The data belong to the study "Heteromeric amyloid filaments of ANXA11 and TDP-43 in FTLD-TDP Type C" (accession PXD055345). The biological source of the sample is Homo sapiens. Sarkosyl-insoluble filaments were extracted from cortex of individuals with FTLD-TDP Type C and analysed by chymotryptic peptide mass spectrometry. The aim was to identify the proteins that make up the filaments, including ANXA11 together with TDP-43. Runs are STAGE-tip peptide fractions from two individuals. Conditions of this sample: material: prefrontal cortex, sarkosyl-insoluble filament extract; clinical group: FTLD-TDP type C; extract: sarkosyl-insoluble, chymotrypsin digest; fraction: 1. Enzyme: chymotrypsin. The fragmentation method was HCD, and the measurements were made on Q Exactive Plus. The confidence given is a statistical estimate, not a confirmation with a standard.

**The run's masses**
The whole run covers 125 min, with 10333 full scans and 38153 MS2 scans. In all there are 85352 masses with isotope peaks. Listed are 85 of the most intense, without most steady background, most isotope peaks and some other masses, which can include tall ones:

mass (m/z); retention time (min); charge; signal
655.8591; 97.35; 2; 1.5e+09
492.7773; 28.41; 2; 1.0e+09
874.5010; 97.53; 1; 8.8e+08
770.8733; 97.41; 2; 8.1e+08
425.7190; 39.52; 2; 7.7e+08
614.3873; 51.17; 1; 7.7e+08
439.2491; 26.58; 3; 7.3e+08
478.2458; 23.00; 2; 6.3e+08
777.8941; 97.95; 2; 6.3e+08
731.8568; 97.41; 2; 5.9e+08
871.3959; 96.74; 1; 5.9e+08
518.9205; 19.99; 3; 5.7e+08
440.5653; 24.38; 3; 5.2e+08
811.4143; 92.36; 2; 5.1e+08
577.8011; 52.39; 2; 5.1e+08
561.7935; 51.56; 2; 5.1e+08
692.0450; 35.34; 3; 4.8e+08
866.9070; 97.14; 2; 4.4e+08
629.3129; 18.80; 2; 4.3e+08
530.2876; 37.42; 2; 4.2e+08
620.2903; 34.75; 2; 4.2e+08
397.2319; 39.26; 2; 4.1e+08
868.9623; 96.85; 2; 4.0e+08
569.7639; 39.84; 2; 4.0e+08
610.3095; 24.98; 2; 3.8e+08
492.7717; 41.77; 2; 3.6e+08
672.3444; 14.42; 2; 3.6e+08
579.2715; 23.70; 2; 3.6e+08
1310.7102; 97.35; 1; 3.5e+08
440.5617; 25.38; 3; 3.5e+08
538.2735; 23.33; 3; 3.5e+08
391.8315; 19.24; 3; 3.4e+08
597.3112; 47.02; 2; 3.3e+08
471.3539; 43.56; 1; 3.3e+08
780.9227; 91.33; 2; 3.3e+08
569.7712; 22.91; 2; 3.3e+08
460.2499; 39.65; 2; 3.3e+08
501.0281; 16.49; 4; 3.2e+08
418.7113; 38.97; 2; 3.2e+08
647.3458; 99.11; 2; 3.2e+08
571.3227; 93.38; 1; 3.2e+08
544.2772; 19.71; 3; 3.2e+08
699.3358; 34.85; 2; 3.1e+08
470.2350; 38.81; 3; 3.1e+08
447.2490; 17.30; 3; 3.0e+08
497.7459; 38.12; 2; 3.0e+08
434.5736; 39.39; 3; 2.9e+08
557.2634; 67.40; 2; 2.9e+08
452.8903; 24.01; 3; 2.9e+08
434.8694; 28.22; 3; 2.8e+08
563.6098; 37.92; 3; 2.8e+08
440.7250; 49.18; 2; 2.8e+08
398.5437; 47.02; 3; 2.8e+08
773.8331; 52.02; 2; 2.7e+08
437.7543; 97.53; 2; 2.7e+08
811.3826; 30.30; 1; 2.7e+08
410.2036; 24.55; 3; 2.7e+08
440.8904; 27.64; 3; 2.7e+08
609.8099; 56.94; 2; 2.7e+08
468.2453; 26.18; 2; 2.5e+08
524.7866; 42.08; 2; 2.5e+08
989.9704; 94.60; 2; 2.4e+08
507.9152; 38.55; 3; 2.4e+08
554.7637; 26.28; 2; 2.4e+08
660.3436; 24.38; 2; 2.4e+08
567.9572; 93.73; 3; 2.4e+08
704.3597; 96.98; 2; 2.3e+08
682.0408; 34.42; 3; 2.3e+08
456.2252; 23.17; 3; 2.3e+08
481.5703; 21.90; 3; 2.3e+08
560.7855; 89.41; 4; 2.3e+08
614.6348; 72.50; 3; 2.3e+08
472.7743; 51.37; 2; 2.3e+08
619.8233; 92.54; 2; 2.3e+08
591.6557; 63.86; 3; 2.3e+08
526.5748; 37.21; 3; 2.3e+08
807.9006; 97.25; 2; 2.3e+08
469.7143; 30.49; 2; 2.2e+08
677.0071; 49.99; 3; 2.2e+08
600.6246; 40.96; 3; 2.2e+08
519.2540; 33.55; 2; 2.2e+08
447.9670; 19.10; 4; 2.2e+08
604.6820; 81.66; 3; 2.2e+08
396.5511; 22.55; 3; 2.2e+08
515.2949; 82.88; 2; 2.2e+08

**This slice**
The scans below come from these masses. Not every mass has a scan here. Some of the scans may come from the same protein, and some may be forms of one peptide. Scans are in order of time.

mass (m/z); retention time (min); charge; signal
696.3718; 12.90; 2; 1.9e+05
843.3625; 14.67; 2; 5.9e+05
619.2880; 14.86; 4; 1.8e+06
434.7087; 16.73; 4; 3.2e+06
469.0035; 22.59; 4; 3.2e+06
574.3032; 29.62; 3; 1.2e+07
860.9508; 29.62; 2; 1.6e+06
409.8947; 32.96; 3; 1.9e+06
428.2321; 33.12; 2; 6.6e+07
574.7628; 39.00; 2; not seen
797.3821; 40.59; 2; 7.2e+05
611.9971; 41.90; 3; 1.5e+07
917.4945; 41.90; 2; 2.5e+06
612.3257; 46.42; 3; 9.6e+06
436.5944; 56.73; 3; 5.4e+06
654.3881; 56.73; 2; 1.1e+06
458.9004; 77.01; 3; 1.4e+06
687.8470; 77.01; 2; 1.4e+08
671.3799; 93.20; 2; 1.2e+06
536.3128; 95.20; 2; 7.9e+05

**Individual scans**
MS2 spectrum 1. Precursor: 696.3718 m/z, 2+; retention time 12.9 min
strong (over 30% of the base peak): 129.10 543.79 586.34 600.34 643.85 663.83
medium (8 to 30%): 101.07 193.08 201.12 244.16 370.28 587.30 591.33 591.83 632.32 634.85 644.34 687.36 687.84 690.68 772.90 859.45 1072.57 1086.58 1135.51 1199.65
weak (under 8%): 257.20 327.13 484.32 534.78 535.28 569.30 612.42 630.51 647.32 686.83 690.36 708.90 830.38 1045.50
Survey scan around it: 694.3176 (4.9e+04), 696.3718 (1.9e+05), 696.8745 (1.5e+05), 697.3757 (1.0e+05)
Fragment ions:
m/z 193.08: y2
m/z 632.32: y11 2+
m/z 257.20: b2
m/z 370.28: b3
m/z 484.32: b4
m/z 612.42: b5
m/z 1086.58: b9
m/z 543.79: b9 2+
m/z 600.34: b10 2+
m/z 643.85: b11 2+
m/z 534.78: b9-H2O 2+
m/z 535.28: b9-NH3 2+
m/z 591.33: b10-H2O 2+
m/z 591.83: b10-NH3 2+
m/z 634.85: b11-H2O 2+
m/z 201.12: internal IS
Best candidate: KKLNKTDEEISS, confident
Protein: Syntaxin-binding protein 1 (STXBP1, P61764)

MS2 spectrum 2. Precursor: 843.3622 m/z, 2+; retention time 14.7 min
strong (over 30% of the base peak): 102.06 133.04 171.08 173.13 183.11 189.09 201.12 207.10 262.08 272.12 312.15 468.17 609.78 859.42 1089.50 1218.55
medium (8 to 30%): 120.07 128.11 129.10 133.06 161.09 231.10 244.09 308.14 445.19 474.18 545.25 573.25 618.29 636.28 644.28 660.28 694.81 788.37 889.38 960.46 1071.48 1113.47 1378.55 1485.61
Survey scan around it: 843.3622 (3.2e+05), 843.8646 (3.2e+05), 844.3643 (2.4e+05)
Fragment ions:
m/z 120.07: y1
m/z 207.10: y2
m/z 308.14: y3
m/z 468.17: y4
m/z 1113.47: y10
m/z 1485.61: y13
m/z 201.12: b2
m/z 445.19: b4
m/z 573.25: b5
m/z 660.28: b6
m/z 859.42: b8
m/z 960.46: b9
m/z 1089.50: b10
m/z 545.25: b10 2+
m/z 1218.55: b11
m/z 609.78: b11 2+
m/z 102.06: y1-H2O
m/z 189.09: y2-H2O
m/z 183.11: b2-H2O
m/z 312.15: b3-H2O
m/z 173.13: a2
m/z 231.10: internal TE
m/z 244.09: internal DQ
m/z 262.08: internal C(cam)T
m/z 474.18: internal TEDQ
m/z 133.04: immonium C(cam)
Best candidate: VTEDQSKATEEC(cam)TST, confident
Protein: Large ribosomal subunit protein mL39 (MRPL39, Q9NYK5)

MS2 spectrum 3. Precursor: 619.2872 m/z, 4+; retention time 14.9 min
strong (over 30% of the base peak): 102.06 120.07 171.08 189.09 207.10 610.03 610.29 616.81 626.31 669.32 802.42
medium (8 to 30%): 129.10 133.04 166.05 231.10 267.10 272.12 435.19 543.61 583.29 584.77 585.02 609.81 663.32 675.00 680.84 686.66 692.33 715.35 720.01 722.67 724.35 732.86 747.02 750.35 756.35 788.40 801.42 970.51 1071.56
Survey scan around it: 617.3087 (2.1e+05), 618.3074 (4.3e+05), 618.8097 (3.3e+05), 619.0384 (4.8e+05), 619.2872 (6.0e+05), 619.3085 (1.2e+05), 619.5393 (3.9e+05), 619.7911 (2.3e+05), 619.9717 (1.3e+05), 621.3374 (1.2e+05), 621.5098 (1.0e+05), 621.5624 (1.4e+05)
Fragment ions:
m/z 120.07: y1
m/z 207.10: y2
m/z 616.81: b10 2+
m/z 680.84: b11 2+
m/z 724.35: b12 2+
m/z 788.40: b13 2+
m/z 583.29: b15 3+
m/z 626.31: b16 3+
m/z 669.32: b17 3+
m/z 722.67: b18 3+
m/z 756.35: b19 3+
m/z 189.09: y2-H2O
m/z 715.35: b12-H2O 2+
m/z 102.06: a1
m/z 231.10: internal TE
m/z 133.04: immonium C(cam)
Best candidate: ERSRKMVTEDQSKATEEC(cam)TST as its M+1 isotope, confident
Protein: Large ribosomal subunit protein mL39 (MRPL39, Q9NYK5)

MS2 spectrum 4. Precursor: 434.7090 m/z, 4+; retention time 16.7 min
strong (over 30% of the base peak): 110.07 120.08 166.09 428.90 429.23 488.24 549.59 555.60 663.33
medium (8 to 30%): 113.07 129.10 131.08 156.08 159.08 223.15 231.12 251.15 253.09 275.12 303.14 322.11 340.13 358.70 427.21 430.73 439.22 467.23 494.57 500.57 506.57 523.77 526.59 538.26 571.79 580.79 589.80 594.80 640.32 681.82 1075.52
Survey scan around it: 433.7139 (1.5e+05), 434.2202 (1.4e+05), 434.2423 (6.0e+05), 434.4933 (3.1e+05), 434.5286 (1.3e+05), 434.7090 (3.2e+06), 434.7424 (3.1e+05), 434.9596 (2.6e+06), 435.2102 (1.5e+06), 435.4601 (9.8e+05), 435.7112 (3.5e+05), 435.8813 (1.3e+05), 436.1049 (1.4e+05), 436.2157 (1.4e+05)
Fragment ions:
m/z 166.09: y1
m/z 303.14: y2
m/z 358.70: y5 2+
m/z 1075.52: y8
m/z 538.26: y8 2+
m/z 594.80: y9 2+
m/z 663.33: y10 2+
m/z 488.24: y11 3+
m/z 526.59: y12 3+
m/z 555.60: y13 3+
m/z 159.08: b2
m/z 131.08: a2
m/z 223.15: internal HL-CO
m/z 251.15: internal HL
m/z 253.09: internal DH
m/z 275.12: internal HH
m/z 322.11: internal SDH-H2O
m/z 340.13: internal SDH
m/z 110.07: immonium H
m/z 120.08: immonium F
Best candidate: ASDHHLTEEERKHF, confident
Protein: Trafficking protein particle complex subunit 10 (TRAPPC10, P48553)

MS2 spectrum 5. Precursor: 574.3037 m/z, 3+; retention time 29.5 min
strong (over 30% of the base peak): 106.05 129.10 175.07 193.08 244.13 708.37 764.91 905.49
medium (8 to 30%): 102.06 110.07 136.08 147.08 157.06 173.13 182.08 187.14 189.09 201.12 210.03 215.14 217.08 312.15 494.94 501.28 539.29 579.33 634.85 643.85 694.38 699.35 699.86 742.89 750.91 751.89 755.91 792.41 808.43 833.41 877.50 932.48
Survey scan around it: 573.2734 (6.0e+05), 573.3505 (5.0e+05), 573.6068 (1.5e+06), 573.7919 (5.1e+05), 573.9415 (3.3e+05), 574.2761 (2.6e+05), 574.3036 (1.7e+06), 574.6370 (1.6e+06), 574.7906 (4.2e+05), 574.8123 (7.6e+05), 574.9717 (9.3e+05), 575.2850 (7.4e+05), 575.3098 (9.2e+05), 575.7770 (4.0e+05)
Against scan 1, the neutral mass is about 329.16 Da heavier. Recurring here: scan 1's y2. Moved by the same mass, divided by the ion's charge: scan 1's b9 2+ to 708.37 (b12 2+ here), b10 2+ to 764.91 (b13 2+ here), b11 2+ to 808.43 (b14 2+ here).
Fragment ions:
m/z 106.05: y1
m/z 193.08: y2
m/z 217.08: b2
m/z 579.33: b10 2+
m/z 643.85: b11 2+
m/z 708.37: b12 2+
m/z 764.91: b13 2+
m/z 808.43: b14 2+
m/z 175.07: y2-H2O
m/z 312.15: b3-H2O
m/z 634.85: b11-H2O 2+
m/z 699.86: b12-NH3 2+
m/z 755.91: b13-H2O 2+
m/z 189.09: a2
m/z 173.13: internal IS-CO
m/z 187.14: internal TL-CO
m/z 201.12: internal IS
m/z 215.14: internal TL
m/z 102.06: immonium E
Best candidate: DTLKKLNKTDEEISS, probable
Protein: Syntaxin-binding protein 1 (STXBP1, P61764)

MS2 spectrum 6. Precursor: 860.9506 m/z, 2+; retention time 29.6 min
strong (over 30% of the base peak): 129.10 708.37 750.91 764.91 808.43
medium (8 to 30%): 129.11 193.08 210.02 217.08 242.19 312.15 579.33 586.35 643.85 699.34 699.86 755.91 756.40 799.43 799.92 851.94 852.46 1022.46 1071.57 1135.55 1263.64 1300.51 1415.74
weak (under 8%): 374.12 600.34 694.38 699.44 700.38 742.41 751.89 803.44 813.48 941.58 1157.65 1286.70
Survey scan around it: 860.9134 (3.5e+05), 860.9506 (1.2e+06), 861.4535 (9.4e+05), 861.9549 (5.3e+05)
The same neutral mass as scan 5, at another charge and at about the same time. The peaks in common include that scan's b2, b10 2+, b11 2+, b12 2+, b13 2+ and b14 2+.
Fragment ions:
m/z 1022.46: y9
m/z 1135.55: y10
m/z 1263.64: y11
m/z 803.44: y14 2+
m/z 217.08: b2
m/z 586.35: b5
m/z 699.44: b6
m/z 813.48: b7
m/z 941.58: b8
m/z 1157.65: b10
m/z 579.33: b10 2+
m/z 1286.70: b11
m/z 643.85: b11 2+
m/z 1415.74: b12
m/z 708.37: b12 2+
m/z 764.91: b13 2+
m/z 808.43: b14 2+
m/z 312.15: b3-H2O
m/z 699.86: b12-NH3 2+
m/z 755.91: b13-H2O 2+
m/z 756.40: b13-NH3 2+
m/z 799.43: b14-H2O 2+
m/z 799.92: b14-NH3 2+
m/z 851.94: p-H2O 2+
m/z 242.19: internal LK
m/z 374.12: internal DEE
Best candidate: DTLKKLNKTDEEISS, confident
Protein: Syntaxin-binding protein 1 (STXBP1, P61764)

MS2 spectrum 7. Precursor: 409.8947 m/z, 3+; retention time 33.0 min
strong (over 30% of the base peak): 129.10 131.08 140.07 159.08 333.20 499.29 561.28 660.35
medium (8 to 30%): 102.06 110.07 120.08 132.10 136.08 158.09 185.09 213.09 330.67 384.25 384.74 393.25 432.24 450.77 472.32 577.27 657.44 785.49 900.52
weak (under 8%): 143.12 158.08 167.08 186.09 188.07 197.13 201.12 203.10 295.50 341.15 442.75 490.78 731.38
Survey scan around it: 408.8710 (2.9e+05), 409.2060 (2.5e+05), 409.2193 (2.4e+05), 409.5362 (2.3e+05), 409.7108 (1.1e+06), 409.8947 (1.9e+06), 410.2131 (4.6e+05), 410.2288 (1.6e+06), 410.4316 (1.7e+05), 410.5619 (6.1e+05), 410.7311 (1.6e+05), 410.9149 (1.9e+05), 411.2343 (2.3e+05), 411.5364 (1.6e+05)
Fragment ions:
m/z 132.10: y1
m/z 472.32: y4
m/z 657.44: y6
m/z 785.49: y7
m/z 393.25: y7 2+
m/z 900.52: y8
m/z 450.77: y8 2+
m/z 499.29: y9 2+
m/z 333.20: y9 3+
m/z 384.74: y7-NH3 2+
m/z 490.78: y9-NH3 2+
m/z 213.09: b2-H2O
m/z 102.06: a1
m/z 203.10: a2
m/z 341.15: internal PDQ
Best candidate: ETPDQGKARLL, confident
Protein: ORM1-like protein 1 (ORMDL1, Q9P0S3) (or a close relative)
Likely also present: SAVERAW (2+), giving b2 159.08, y3 432.24, y4 561.28, y5 660.35, y6 731.38

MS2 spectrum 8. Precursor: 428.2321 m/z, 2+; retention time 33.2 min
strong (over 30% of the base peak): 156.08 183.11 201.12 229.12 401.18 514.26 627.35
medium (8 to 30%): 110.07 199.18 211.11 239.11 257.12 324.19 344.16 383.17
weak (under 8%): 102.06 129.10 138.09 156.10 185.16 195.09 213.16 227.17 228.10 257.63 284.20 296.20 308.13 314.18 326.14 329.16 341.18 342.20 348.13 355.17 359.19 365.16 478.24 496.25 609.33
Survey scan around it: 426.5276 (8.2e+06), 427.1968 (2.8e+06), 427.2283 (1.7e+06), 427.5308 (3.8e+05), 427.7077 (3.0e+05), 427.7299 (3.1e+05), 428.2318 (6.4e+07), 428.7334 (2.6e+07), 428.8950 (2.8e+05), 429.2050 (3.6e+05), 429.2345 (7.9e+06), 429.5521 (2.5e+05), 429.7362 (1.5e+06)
Fragment ions:
m/z 156.08: y1
m/z 257.12: y2
m/z 344.16: y3
m/z 401.18: y4
m/z 514.26: y5
m/z 257.63: y5 2+
m/z 627.35: y6
m/z 314.18: y6 2+
m/z 229.12: b2
m/z 342.20: b3
m/z 239.11: y2-H2O
m/z 326.14: y3-H2O
m/z 383.17: y4-H2O
m/z 496.25: y5-H2O
m/z 609.33: y6-H2O
m/z 211.11: b2-H2O
m/z 324.19: b3-H2O
m/z 102.06: a1
m/z 201.12: a2
m/z 185.16: internal VL-CO
m/z 199.18: internal LI-CO
m/z 213.16: internal VL
m/z 227.17: internal LI
m/z 284.20: internal LIG
m/z 359.19: internal IGST
m/z 110.07: immonium H
Best candidate: EVLIGSTH, likely or EVIIGSTH, unlikely
Protein: Syntaxin-binding protein 1 (STXBP1, P61764) (or a close relative)

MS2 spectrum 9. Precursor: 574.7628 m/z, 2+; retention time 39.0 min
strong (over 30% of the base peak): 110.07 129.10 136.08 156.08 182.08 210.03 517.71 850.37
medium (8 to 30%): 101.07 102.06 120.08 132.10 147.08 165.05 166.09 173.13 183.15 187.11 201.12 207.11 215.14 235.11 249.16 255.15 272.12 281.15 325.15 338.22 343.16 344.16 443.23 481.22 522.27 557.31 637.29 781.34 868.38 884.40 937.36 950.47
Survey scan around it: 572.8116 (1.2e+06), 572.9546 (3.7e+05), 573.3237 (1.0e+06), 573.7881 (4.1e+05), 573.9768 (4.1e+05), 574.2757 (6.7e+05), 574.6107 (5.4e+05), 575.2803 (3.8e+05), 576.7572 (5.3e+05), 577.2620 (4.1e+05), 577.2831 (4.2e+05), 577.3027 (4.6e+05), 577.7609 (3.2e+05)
Fragment ions:
m/z 182.08: y1
m/z 281.15: y2
m/z 522.27: b5
m/z 637.29: b6
m/z 781.34: b8
m/z 868.38: b9
m/z 850.37: b9-H2O
m/z 110.07: immonium H
m/z 136.08: immonium Y
Best candidate: HAVDVDSGSVY, confident
Protein: Mitogen-activated protein kinase kinase kinase kinase 4 (MAP4K4, O95819)

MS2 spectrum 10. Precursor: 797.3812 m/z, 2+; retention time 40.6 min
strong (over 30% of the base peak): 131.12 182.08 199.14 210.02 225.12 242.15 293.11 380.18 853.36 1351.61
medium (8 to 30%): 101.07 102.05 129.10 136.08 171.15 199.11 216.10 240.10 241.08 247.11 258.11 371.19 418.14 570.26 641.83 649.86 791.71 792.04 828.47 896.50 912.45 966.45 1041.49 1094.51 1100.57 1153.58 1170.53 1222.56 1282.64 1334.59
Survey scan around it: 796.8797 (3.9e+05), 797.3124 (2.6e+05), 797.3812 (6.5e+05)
Fragment ions:
m/z 182.08: y1
m/z 853.36: y6
m/z 966.45: y7
m/z 1094.51: y8
m/z 1222.56: y9
m/z 1351.61: y10
m/z 242.15: b2
m/z 371.19: b3
m/z 896.50: b7
m/z 1153.58: b9
m/z 1282.64: b10
m/z 641.83: b10 2+
m/z 293.11: y2-H2O
m/z 1334.59: y10-NH3
m/z 225.12: b2-NH3
m/z 240.10: internal QE-H2O
m/z 258.11: internal QE
m/z 101.07: immonium Q
m/z 102.05: immonium E
m/z 136.08: immonium Y
Best candidate: LQEQQLREQEEY as its M+1 isotope, confident
Protein: Mitogen-activated protein kinase kinase kinase kinase 4 (MAP4K4, O95819)

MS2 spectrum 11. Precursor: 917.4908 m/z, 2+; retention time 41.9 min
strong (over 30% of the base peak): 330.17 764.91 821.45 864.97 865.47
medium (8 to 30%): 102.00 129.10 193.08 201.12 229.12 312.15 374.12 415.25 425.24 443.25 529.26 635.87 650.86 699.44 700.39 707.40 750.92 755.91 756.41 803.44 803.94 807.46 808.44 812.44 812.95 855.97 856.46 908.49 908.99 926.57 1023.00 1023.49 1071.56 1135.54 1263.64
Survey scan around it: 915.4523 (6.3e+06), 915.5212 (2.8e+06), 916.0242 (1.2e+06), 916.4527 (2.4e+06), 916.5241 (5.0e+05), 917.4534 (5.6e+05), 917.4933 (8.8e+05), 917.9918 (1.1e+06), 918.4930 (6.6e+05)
Against scan 5, this peptide measures about 113.08 Da heavier. Recurring here: that scan's y2. Moved by the same mass, divided by the ion's charge: that scan's b2 to 330.17 (b3 here), b10 2+ to 635.87 (b11 2+ here), b11 2+ to 700.39 (b12 2+ here), b12 2+ to 764.91 (b13 2+ here), b13 2+ to 821.45 (b14 2+ here).
Fragment ions:
m/z 193.08: y2
m/z 1135.54: y10
m/z 1263.64: y11
m/z 803.44: y14 2+
m/z 229.12: b2
m/z 330.17: b3
m/z 443.25: b4
m/z 699.44: b6
m/z 926.57: b8
m/z 635.87: b11 2+
m/z 700.39: b12 2+
m/z 764.91: b13 2+
m/z 821.45: b14 2+
m/z 864.97: b15 2+
m/z 312.15: b3-H2O
m/z 425.24: b4-H2O
m/z 755.91: b13-H2O 2+
m/z 756.41: b13-NH3 2+
m/z 812.44: b14-H2O 2+
m/z 812.95: b14-NH3 2+
m/z 855.97: b15-H2O 2+
m/z 856.46: b15-NH3 2+
m/z 201.12: a2
m/z 415.25: a4
m/z 908.49: p-H2O 2+
m/z 908.99: p-NH3 2+
m/z 374.12: internal DEE
m/z 803.94: y14 2+ isotope
m/z 865.47: b15 2+ isotope
Best candidate: LDTLKKLNKTDEEISS, confident
Protein: Syntaxin-binding protein 1 (STXBP1, P61764)

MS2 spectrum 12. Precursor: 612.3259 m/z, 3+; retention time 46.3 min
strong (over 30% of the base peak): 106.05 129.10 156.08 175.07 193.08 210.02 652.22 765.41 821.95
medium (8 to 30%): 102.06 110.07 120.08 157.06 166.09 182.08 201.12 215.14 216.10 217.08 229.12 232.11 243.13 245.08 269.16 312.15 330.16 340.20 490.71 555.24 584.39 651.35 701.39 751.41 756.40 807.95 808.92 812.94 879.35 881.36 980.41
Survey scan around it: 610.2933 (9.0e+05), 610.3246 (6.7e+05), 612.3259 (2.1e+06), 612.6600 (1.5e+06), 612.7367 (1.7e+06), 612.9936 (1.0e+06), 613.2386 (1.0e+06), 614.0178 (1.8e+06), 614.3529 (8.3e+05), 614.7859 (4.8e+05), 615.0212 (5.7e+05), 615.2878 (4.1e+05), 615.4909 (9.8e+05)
Relative to scan 11, the neutral mass is about 0.99 Da heavier. Shared peaks include that scan's b2, b3 and y2. Moved by the same mass, divided by the ion's charge: that scan's b13 2+ to 765.41, b14 2+ to 821.95.
Fragment ions:
m/z 106.05: y1
m/z 193.08: y2
m/z 229.12: b2
m/z 330.16: b3
m/z 765.41: b13 2+
m/z 821.95: b14 2+
m/z 175.07: y2-H2O
m/z 312.15: b3-H2O
m/z 756.40: b13-H2O 2+
m/z 812.94: b14-H2O 2+
m/z 201.12: a2
m/z 215.14: internal TL
m/z 217.08: internal DT
m/z 243.13: internal EI
m/z 245.08: internal DE
m/z 102.06: immonium E
Best candidate: LDTLKKLN(deam)KTDEEISS, likely
Protein: Syntaxin-binding protein 1 (STXBP1, P61764), if the peptide is right

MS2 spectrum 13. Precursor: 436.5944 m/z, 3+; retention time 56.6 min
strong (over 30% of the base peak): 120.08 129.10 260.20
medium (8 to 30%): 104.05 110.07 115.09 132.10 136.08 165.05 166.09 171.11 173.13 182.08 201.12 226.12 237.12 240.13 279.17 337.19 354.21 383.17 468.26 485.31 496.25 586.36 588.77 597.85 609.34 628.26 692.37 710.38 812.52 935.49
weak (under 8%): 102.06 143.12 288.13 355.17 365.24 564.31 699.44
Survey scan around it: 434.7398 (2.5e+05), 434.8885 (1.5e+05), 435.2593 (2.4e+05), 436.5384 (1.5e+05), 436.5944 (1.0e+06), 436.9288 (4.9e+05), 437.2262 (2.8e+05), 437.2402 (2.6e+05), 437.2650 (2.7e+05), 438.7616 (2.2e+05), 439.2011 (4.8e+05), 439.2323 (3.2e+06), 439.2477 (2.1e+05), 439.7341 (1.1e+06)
Fragment ions:
m/z 132.10: y1
m/z 260.20: y2
m/z 485.31: y4
m/z 586.36: y5
m/z 699.44: y6
m/z 812.52: y7
m/z 597.85: y11 2+
m/z 171.11: b2
m/z 496.25: b5
m/z 609.34: b6
m/z 240.13: b3-H2O
m/z 143.12: a2
m/z 468.26: a5
m/z 354.21: internal PQK
m/z 383.17: internal GSTH
m/z 110.07: immonium H
Best candidate: IGSTHILTPQKL, confident
Protein: Syntaxin-binding protein 1 (STXBP1, P61764)

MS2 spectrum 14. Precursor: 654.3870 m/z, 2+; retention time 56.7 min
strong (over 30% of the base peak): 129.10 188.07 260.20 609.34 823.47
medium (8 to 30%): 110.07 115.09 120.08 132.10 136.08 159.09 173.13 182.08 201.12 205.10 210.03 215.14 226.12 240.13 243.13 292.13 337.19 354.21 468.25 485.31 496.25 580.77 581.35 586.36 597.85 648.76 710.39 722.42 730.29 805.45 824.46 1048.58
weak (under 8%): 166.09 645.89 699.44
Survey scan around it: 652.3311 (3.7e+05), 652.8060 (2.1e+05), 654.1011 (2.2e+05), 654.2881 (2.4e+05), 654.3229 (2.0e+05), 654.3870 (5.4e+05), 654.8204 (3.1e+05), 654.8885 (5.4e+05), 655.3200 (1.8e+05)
The same neutral mass as scan 13, in a different charge state and at about the same time. Shared peaks include that scan's b5, b6, y1, y2, y4, y5, y6 and y11 2+.
Fragment ions:
m/z 132.10: y1
m/z 260.20: y2
m/z 485.31: y4
m/z 586.36: y5
m/z 699.44: y6
m/z 597.85: y11 2+
m/z 496.25: b5
m/z 609.34: b6
m/z 722.42: b7
m/z 823.47: b8
m/z 1048.58: b10
m/z 240.13: b3-H2O
m/z 805.45: b8-H2O
m/z 468.25: a5
m/z 354.21: internal PQK
m/z 110.07: immonium H
Best candidate: IGSTHILTPQKL, confident
Protein: Syntaxin-binding protein 1 (STXBP1, P61764)

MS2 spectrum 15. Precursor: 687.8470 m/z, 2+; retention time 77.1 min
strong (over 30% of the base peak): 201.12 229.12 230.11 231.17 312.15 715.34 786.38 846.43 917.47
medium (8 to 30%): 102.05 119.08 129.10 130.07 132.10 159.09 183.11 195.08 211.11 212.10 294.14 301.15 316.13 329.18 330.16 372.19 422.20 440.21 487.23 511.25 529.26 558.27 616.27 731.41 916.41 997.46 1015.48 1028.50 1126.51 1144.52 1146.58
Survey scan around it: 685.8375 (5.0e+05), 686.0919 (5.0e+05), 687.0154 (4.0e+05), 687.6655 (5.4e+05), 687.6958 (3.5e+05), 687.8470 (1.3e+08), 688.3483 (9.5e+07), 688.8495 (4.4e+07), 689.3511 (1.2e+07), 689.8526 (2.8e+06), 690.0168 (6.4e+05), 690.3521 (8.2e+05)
Fragment ions:
m/z 132.10: y1
m/z 231.17: y2
m/z 731.41: y6
m/z 846.43: y7
m/z 917.47: y8
m/z 1146.58: y10
m/z 229.12: b2
m/z 330.16: b3
m/z 529.26: b5
m/z 1015.48: b9
m/z 1144.52: b10
m/z 1028.50: y9-NH3
m/z 211.11: b2-H2O
m/z 312.15: b3-H2O
m/z 440.21: b4-H2O
m/z 511.25: b5-H2O
m/z 997.46: b9-H2O
m/z 1126.51: b10-H2O
m/z 102.05: a1
m/z 201.12: a2
m/z 212.10: internal TQ-H2O
m/z 230.11: internal TQ
m/z 301.15: internal TQA
m/z 316.13: internal WE
m/z 329.18: internal VTQ
m/z 372.19: internal AN(deam)GK
m/z 487.23: internal N(deam)GKW
m/z 159.09: immonium W
Best candidate: EVTQAN(deam)GKWEVL, confident
Protein: Syntaxin-binding protein 1 (STXBP1, P61764)

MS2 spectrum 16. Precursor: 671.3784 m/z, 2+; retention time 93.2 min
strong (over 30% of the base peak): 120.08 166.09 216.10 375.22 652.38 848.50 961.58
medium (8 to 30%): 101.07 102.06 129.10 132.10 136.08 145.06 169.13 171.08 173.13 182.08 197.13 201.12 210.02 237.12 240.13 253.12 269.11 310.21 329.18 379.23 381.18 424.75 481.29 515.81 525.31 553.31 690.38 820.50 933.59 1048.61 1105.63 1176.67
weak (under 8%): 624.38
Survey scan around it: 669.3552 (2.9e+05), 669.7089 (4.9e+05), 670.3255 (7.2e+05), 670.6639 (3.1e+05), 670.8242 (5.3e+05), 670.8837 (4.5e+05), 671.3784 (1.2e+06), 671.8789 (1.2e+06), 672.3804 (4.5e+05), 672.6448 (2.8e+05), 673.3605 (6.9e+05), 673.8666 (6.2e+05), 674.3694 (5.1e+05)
Fragment ions:
m/z 166.09: y1
m/z 237.12: y2
m/z 381.18: y4
m/z 690.38: y7
m/z 553.31: b5
m/z 652.38: b6
m/z 375.22: b7 2+
m/z 848.50: b8
m/z 424.75: b8 2+
m/z 961.58: b9
m/z 481.29: b9 2+
m/z 1048.61: b10
m/z 1105.63: b11
m/z 1176.67: b12
m/z 515.81: b10-H2O 2+
m/z 624.38: a6
m/z 820.50: a8
m/z 933.59: a9
m/z 145.06: internal SG
m/z 169.13: internal VP-CO
m/z 173.13: internal IS-CO
m/z 197.13: internal VP
m/z 201.12: internal IS
m/z 216.10: internal SGA
m/z 310.21: internal PVI
m/z 329.18: internal ISGA
m/z 102.06: immonium E
m/z 120.08: immonium F
Best candidate: VRAPEVPVISGAF, confident
Protein: Large ribosomal subunit protein mL39 (MRPL39, Q9NYK5)

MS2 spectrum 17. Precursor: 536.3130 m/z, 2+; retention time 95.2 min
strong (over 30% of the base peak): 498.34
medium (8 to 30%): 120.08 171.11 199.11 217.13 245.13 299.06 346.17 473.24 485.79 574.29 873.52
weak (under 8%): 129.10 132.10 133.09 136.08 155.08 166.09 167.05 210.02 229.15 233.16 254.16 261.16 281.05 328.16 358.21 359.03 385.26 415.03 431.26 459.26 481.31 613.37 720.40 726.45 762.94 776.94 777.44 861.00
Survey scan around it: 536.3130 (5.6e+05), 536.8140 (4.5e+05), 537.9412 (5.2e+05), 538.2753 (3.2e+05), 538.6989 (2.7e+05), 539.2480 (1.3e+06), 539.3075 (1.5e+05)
Fragment ions:
m/z 132.10: y1
m/z 498.34: y4
m/z 613.37: y5
m/z 726.45: y6
m/z 873.52: y7
m/z 485.79: y8 2+
m/z 199.11: b2
m/z 346.17: b3
m/z 459.26: b4
m/z 574.29: b5
m/z 481.31: y4-NH3
m/z 328.16: b3-H2O
m/z 171.11: a2
m/z 431.26: a4
m/z 217.13: internal PF-CO
m/z 233.16: internal FI-CO
m/z 245.13: internal PF
m/z 254.16: internal PR
m/z 261.16: internal FI
m/z 358.21: internal PFI
m/z 473.24: internal PFID
m/z 120.08: immonium F
Best candidate: TPFIDPRLL, confident
Protein: Mitogen-activated protein kinase kinase kinase kinase 4 (MAP4K4, O95819)

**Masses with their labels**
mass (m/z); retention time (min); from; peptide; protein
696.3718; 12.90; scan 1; KKLNKTDEEISS; STXBP1
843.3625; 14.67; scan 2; VTEDQSKATEEC(cam)TST; MRPL39
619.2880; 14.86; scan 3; ERSRKMVTEDQSKATEEC(cam)TST as its M+1 isotope; MRPL39
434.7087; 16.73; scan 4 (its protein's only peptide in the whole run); ASDHHLTEEERKHF; TRAPPC10 (rests on one peptide)
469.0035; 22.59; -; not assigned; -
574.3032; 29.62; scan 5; DTLKKLNKTDEEISS; STXBP1
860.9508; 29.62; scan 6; DTLKKLNKTDEEISS; STXBP1
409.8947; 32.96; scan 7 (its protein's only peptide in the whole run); ETPDQGKARLL; ORMDL1 (or a close relative) (rests on one peptide)
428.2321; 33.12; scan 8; EVLIGSTH (I or L uncertain); STXBP1 (or a close relative)
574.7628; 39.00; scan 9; HAVDVDSGSVY; MAP4K4
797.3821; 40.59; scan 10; LQEQQLREQEEY as its M+1 isotope; MAP4K4
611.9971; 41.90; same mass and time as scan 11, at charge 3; LDTLKKLNKTDEEISS; STXBP1
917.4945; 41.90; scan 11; LDTLKKLNKTDEEISS; STXBP1
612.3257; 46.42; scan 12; LDTLKKLN(deam)KTDEEISS (uncertain); STXBP1, if the peptide is right
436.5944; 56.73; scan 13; IGSTHILTPQKL; STXBP1
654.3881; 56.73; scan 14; IGSTHILTPQKL; STXBP1
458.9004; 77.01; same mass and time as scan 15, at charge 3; EVTQAN(deam)GKWEVL; STXBP1
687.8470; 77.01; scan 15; EVTQAN(deam)GKWEVL; STXBP1
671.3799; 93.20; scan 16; VRAPEVPVISGAF; MRPL39
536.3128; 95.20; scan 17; TPFIDPRLL; MAP4K4

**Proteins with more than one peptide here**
- Scans 1, 5, 6, 8, 11, 13, 14 and 15: 6 peptides of Syntaxin-binding protein 1 (STXBP1, P61764). These scans cover residues 555-594 of its 594 residues. 1 of the peptides could also come from a close relative. Scan 12 may belong here too.
- Scans 2, 3 and 16: 3 peptides of Large ribosomal subunit protein mL39 (MRPL39, Q9NYK5). These scans cover residues 167-179 and 318-338 of its 338 residues.
- Scans 9, 10 and 17: 3 peptides of Mitogen-activated protein kinase kinase kinase kinase 4 (MAP4K4, O95819). These scans cover residues 376-387, 857-865 and 1095-1105 of its 1239 residues.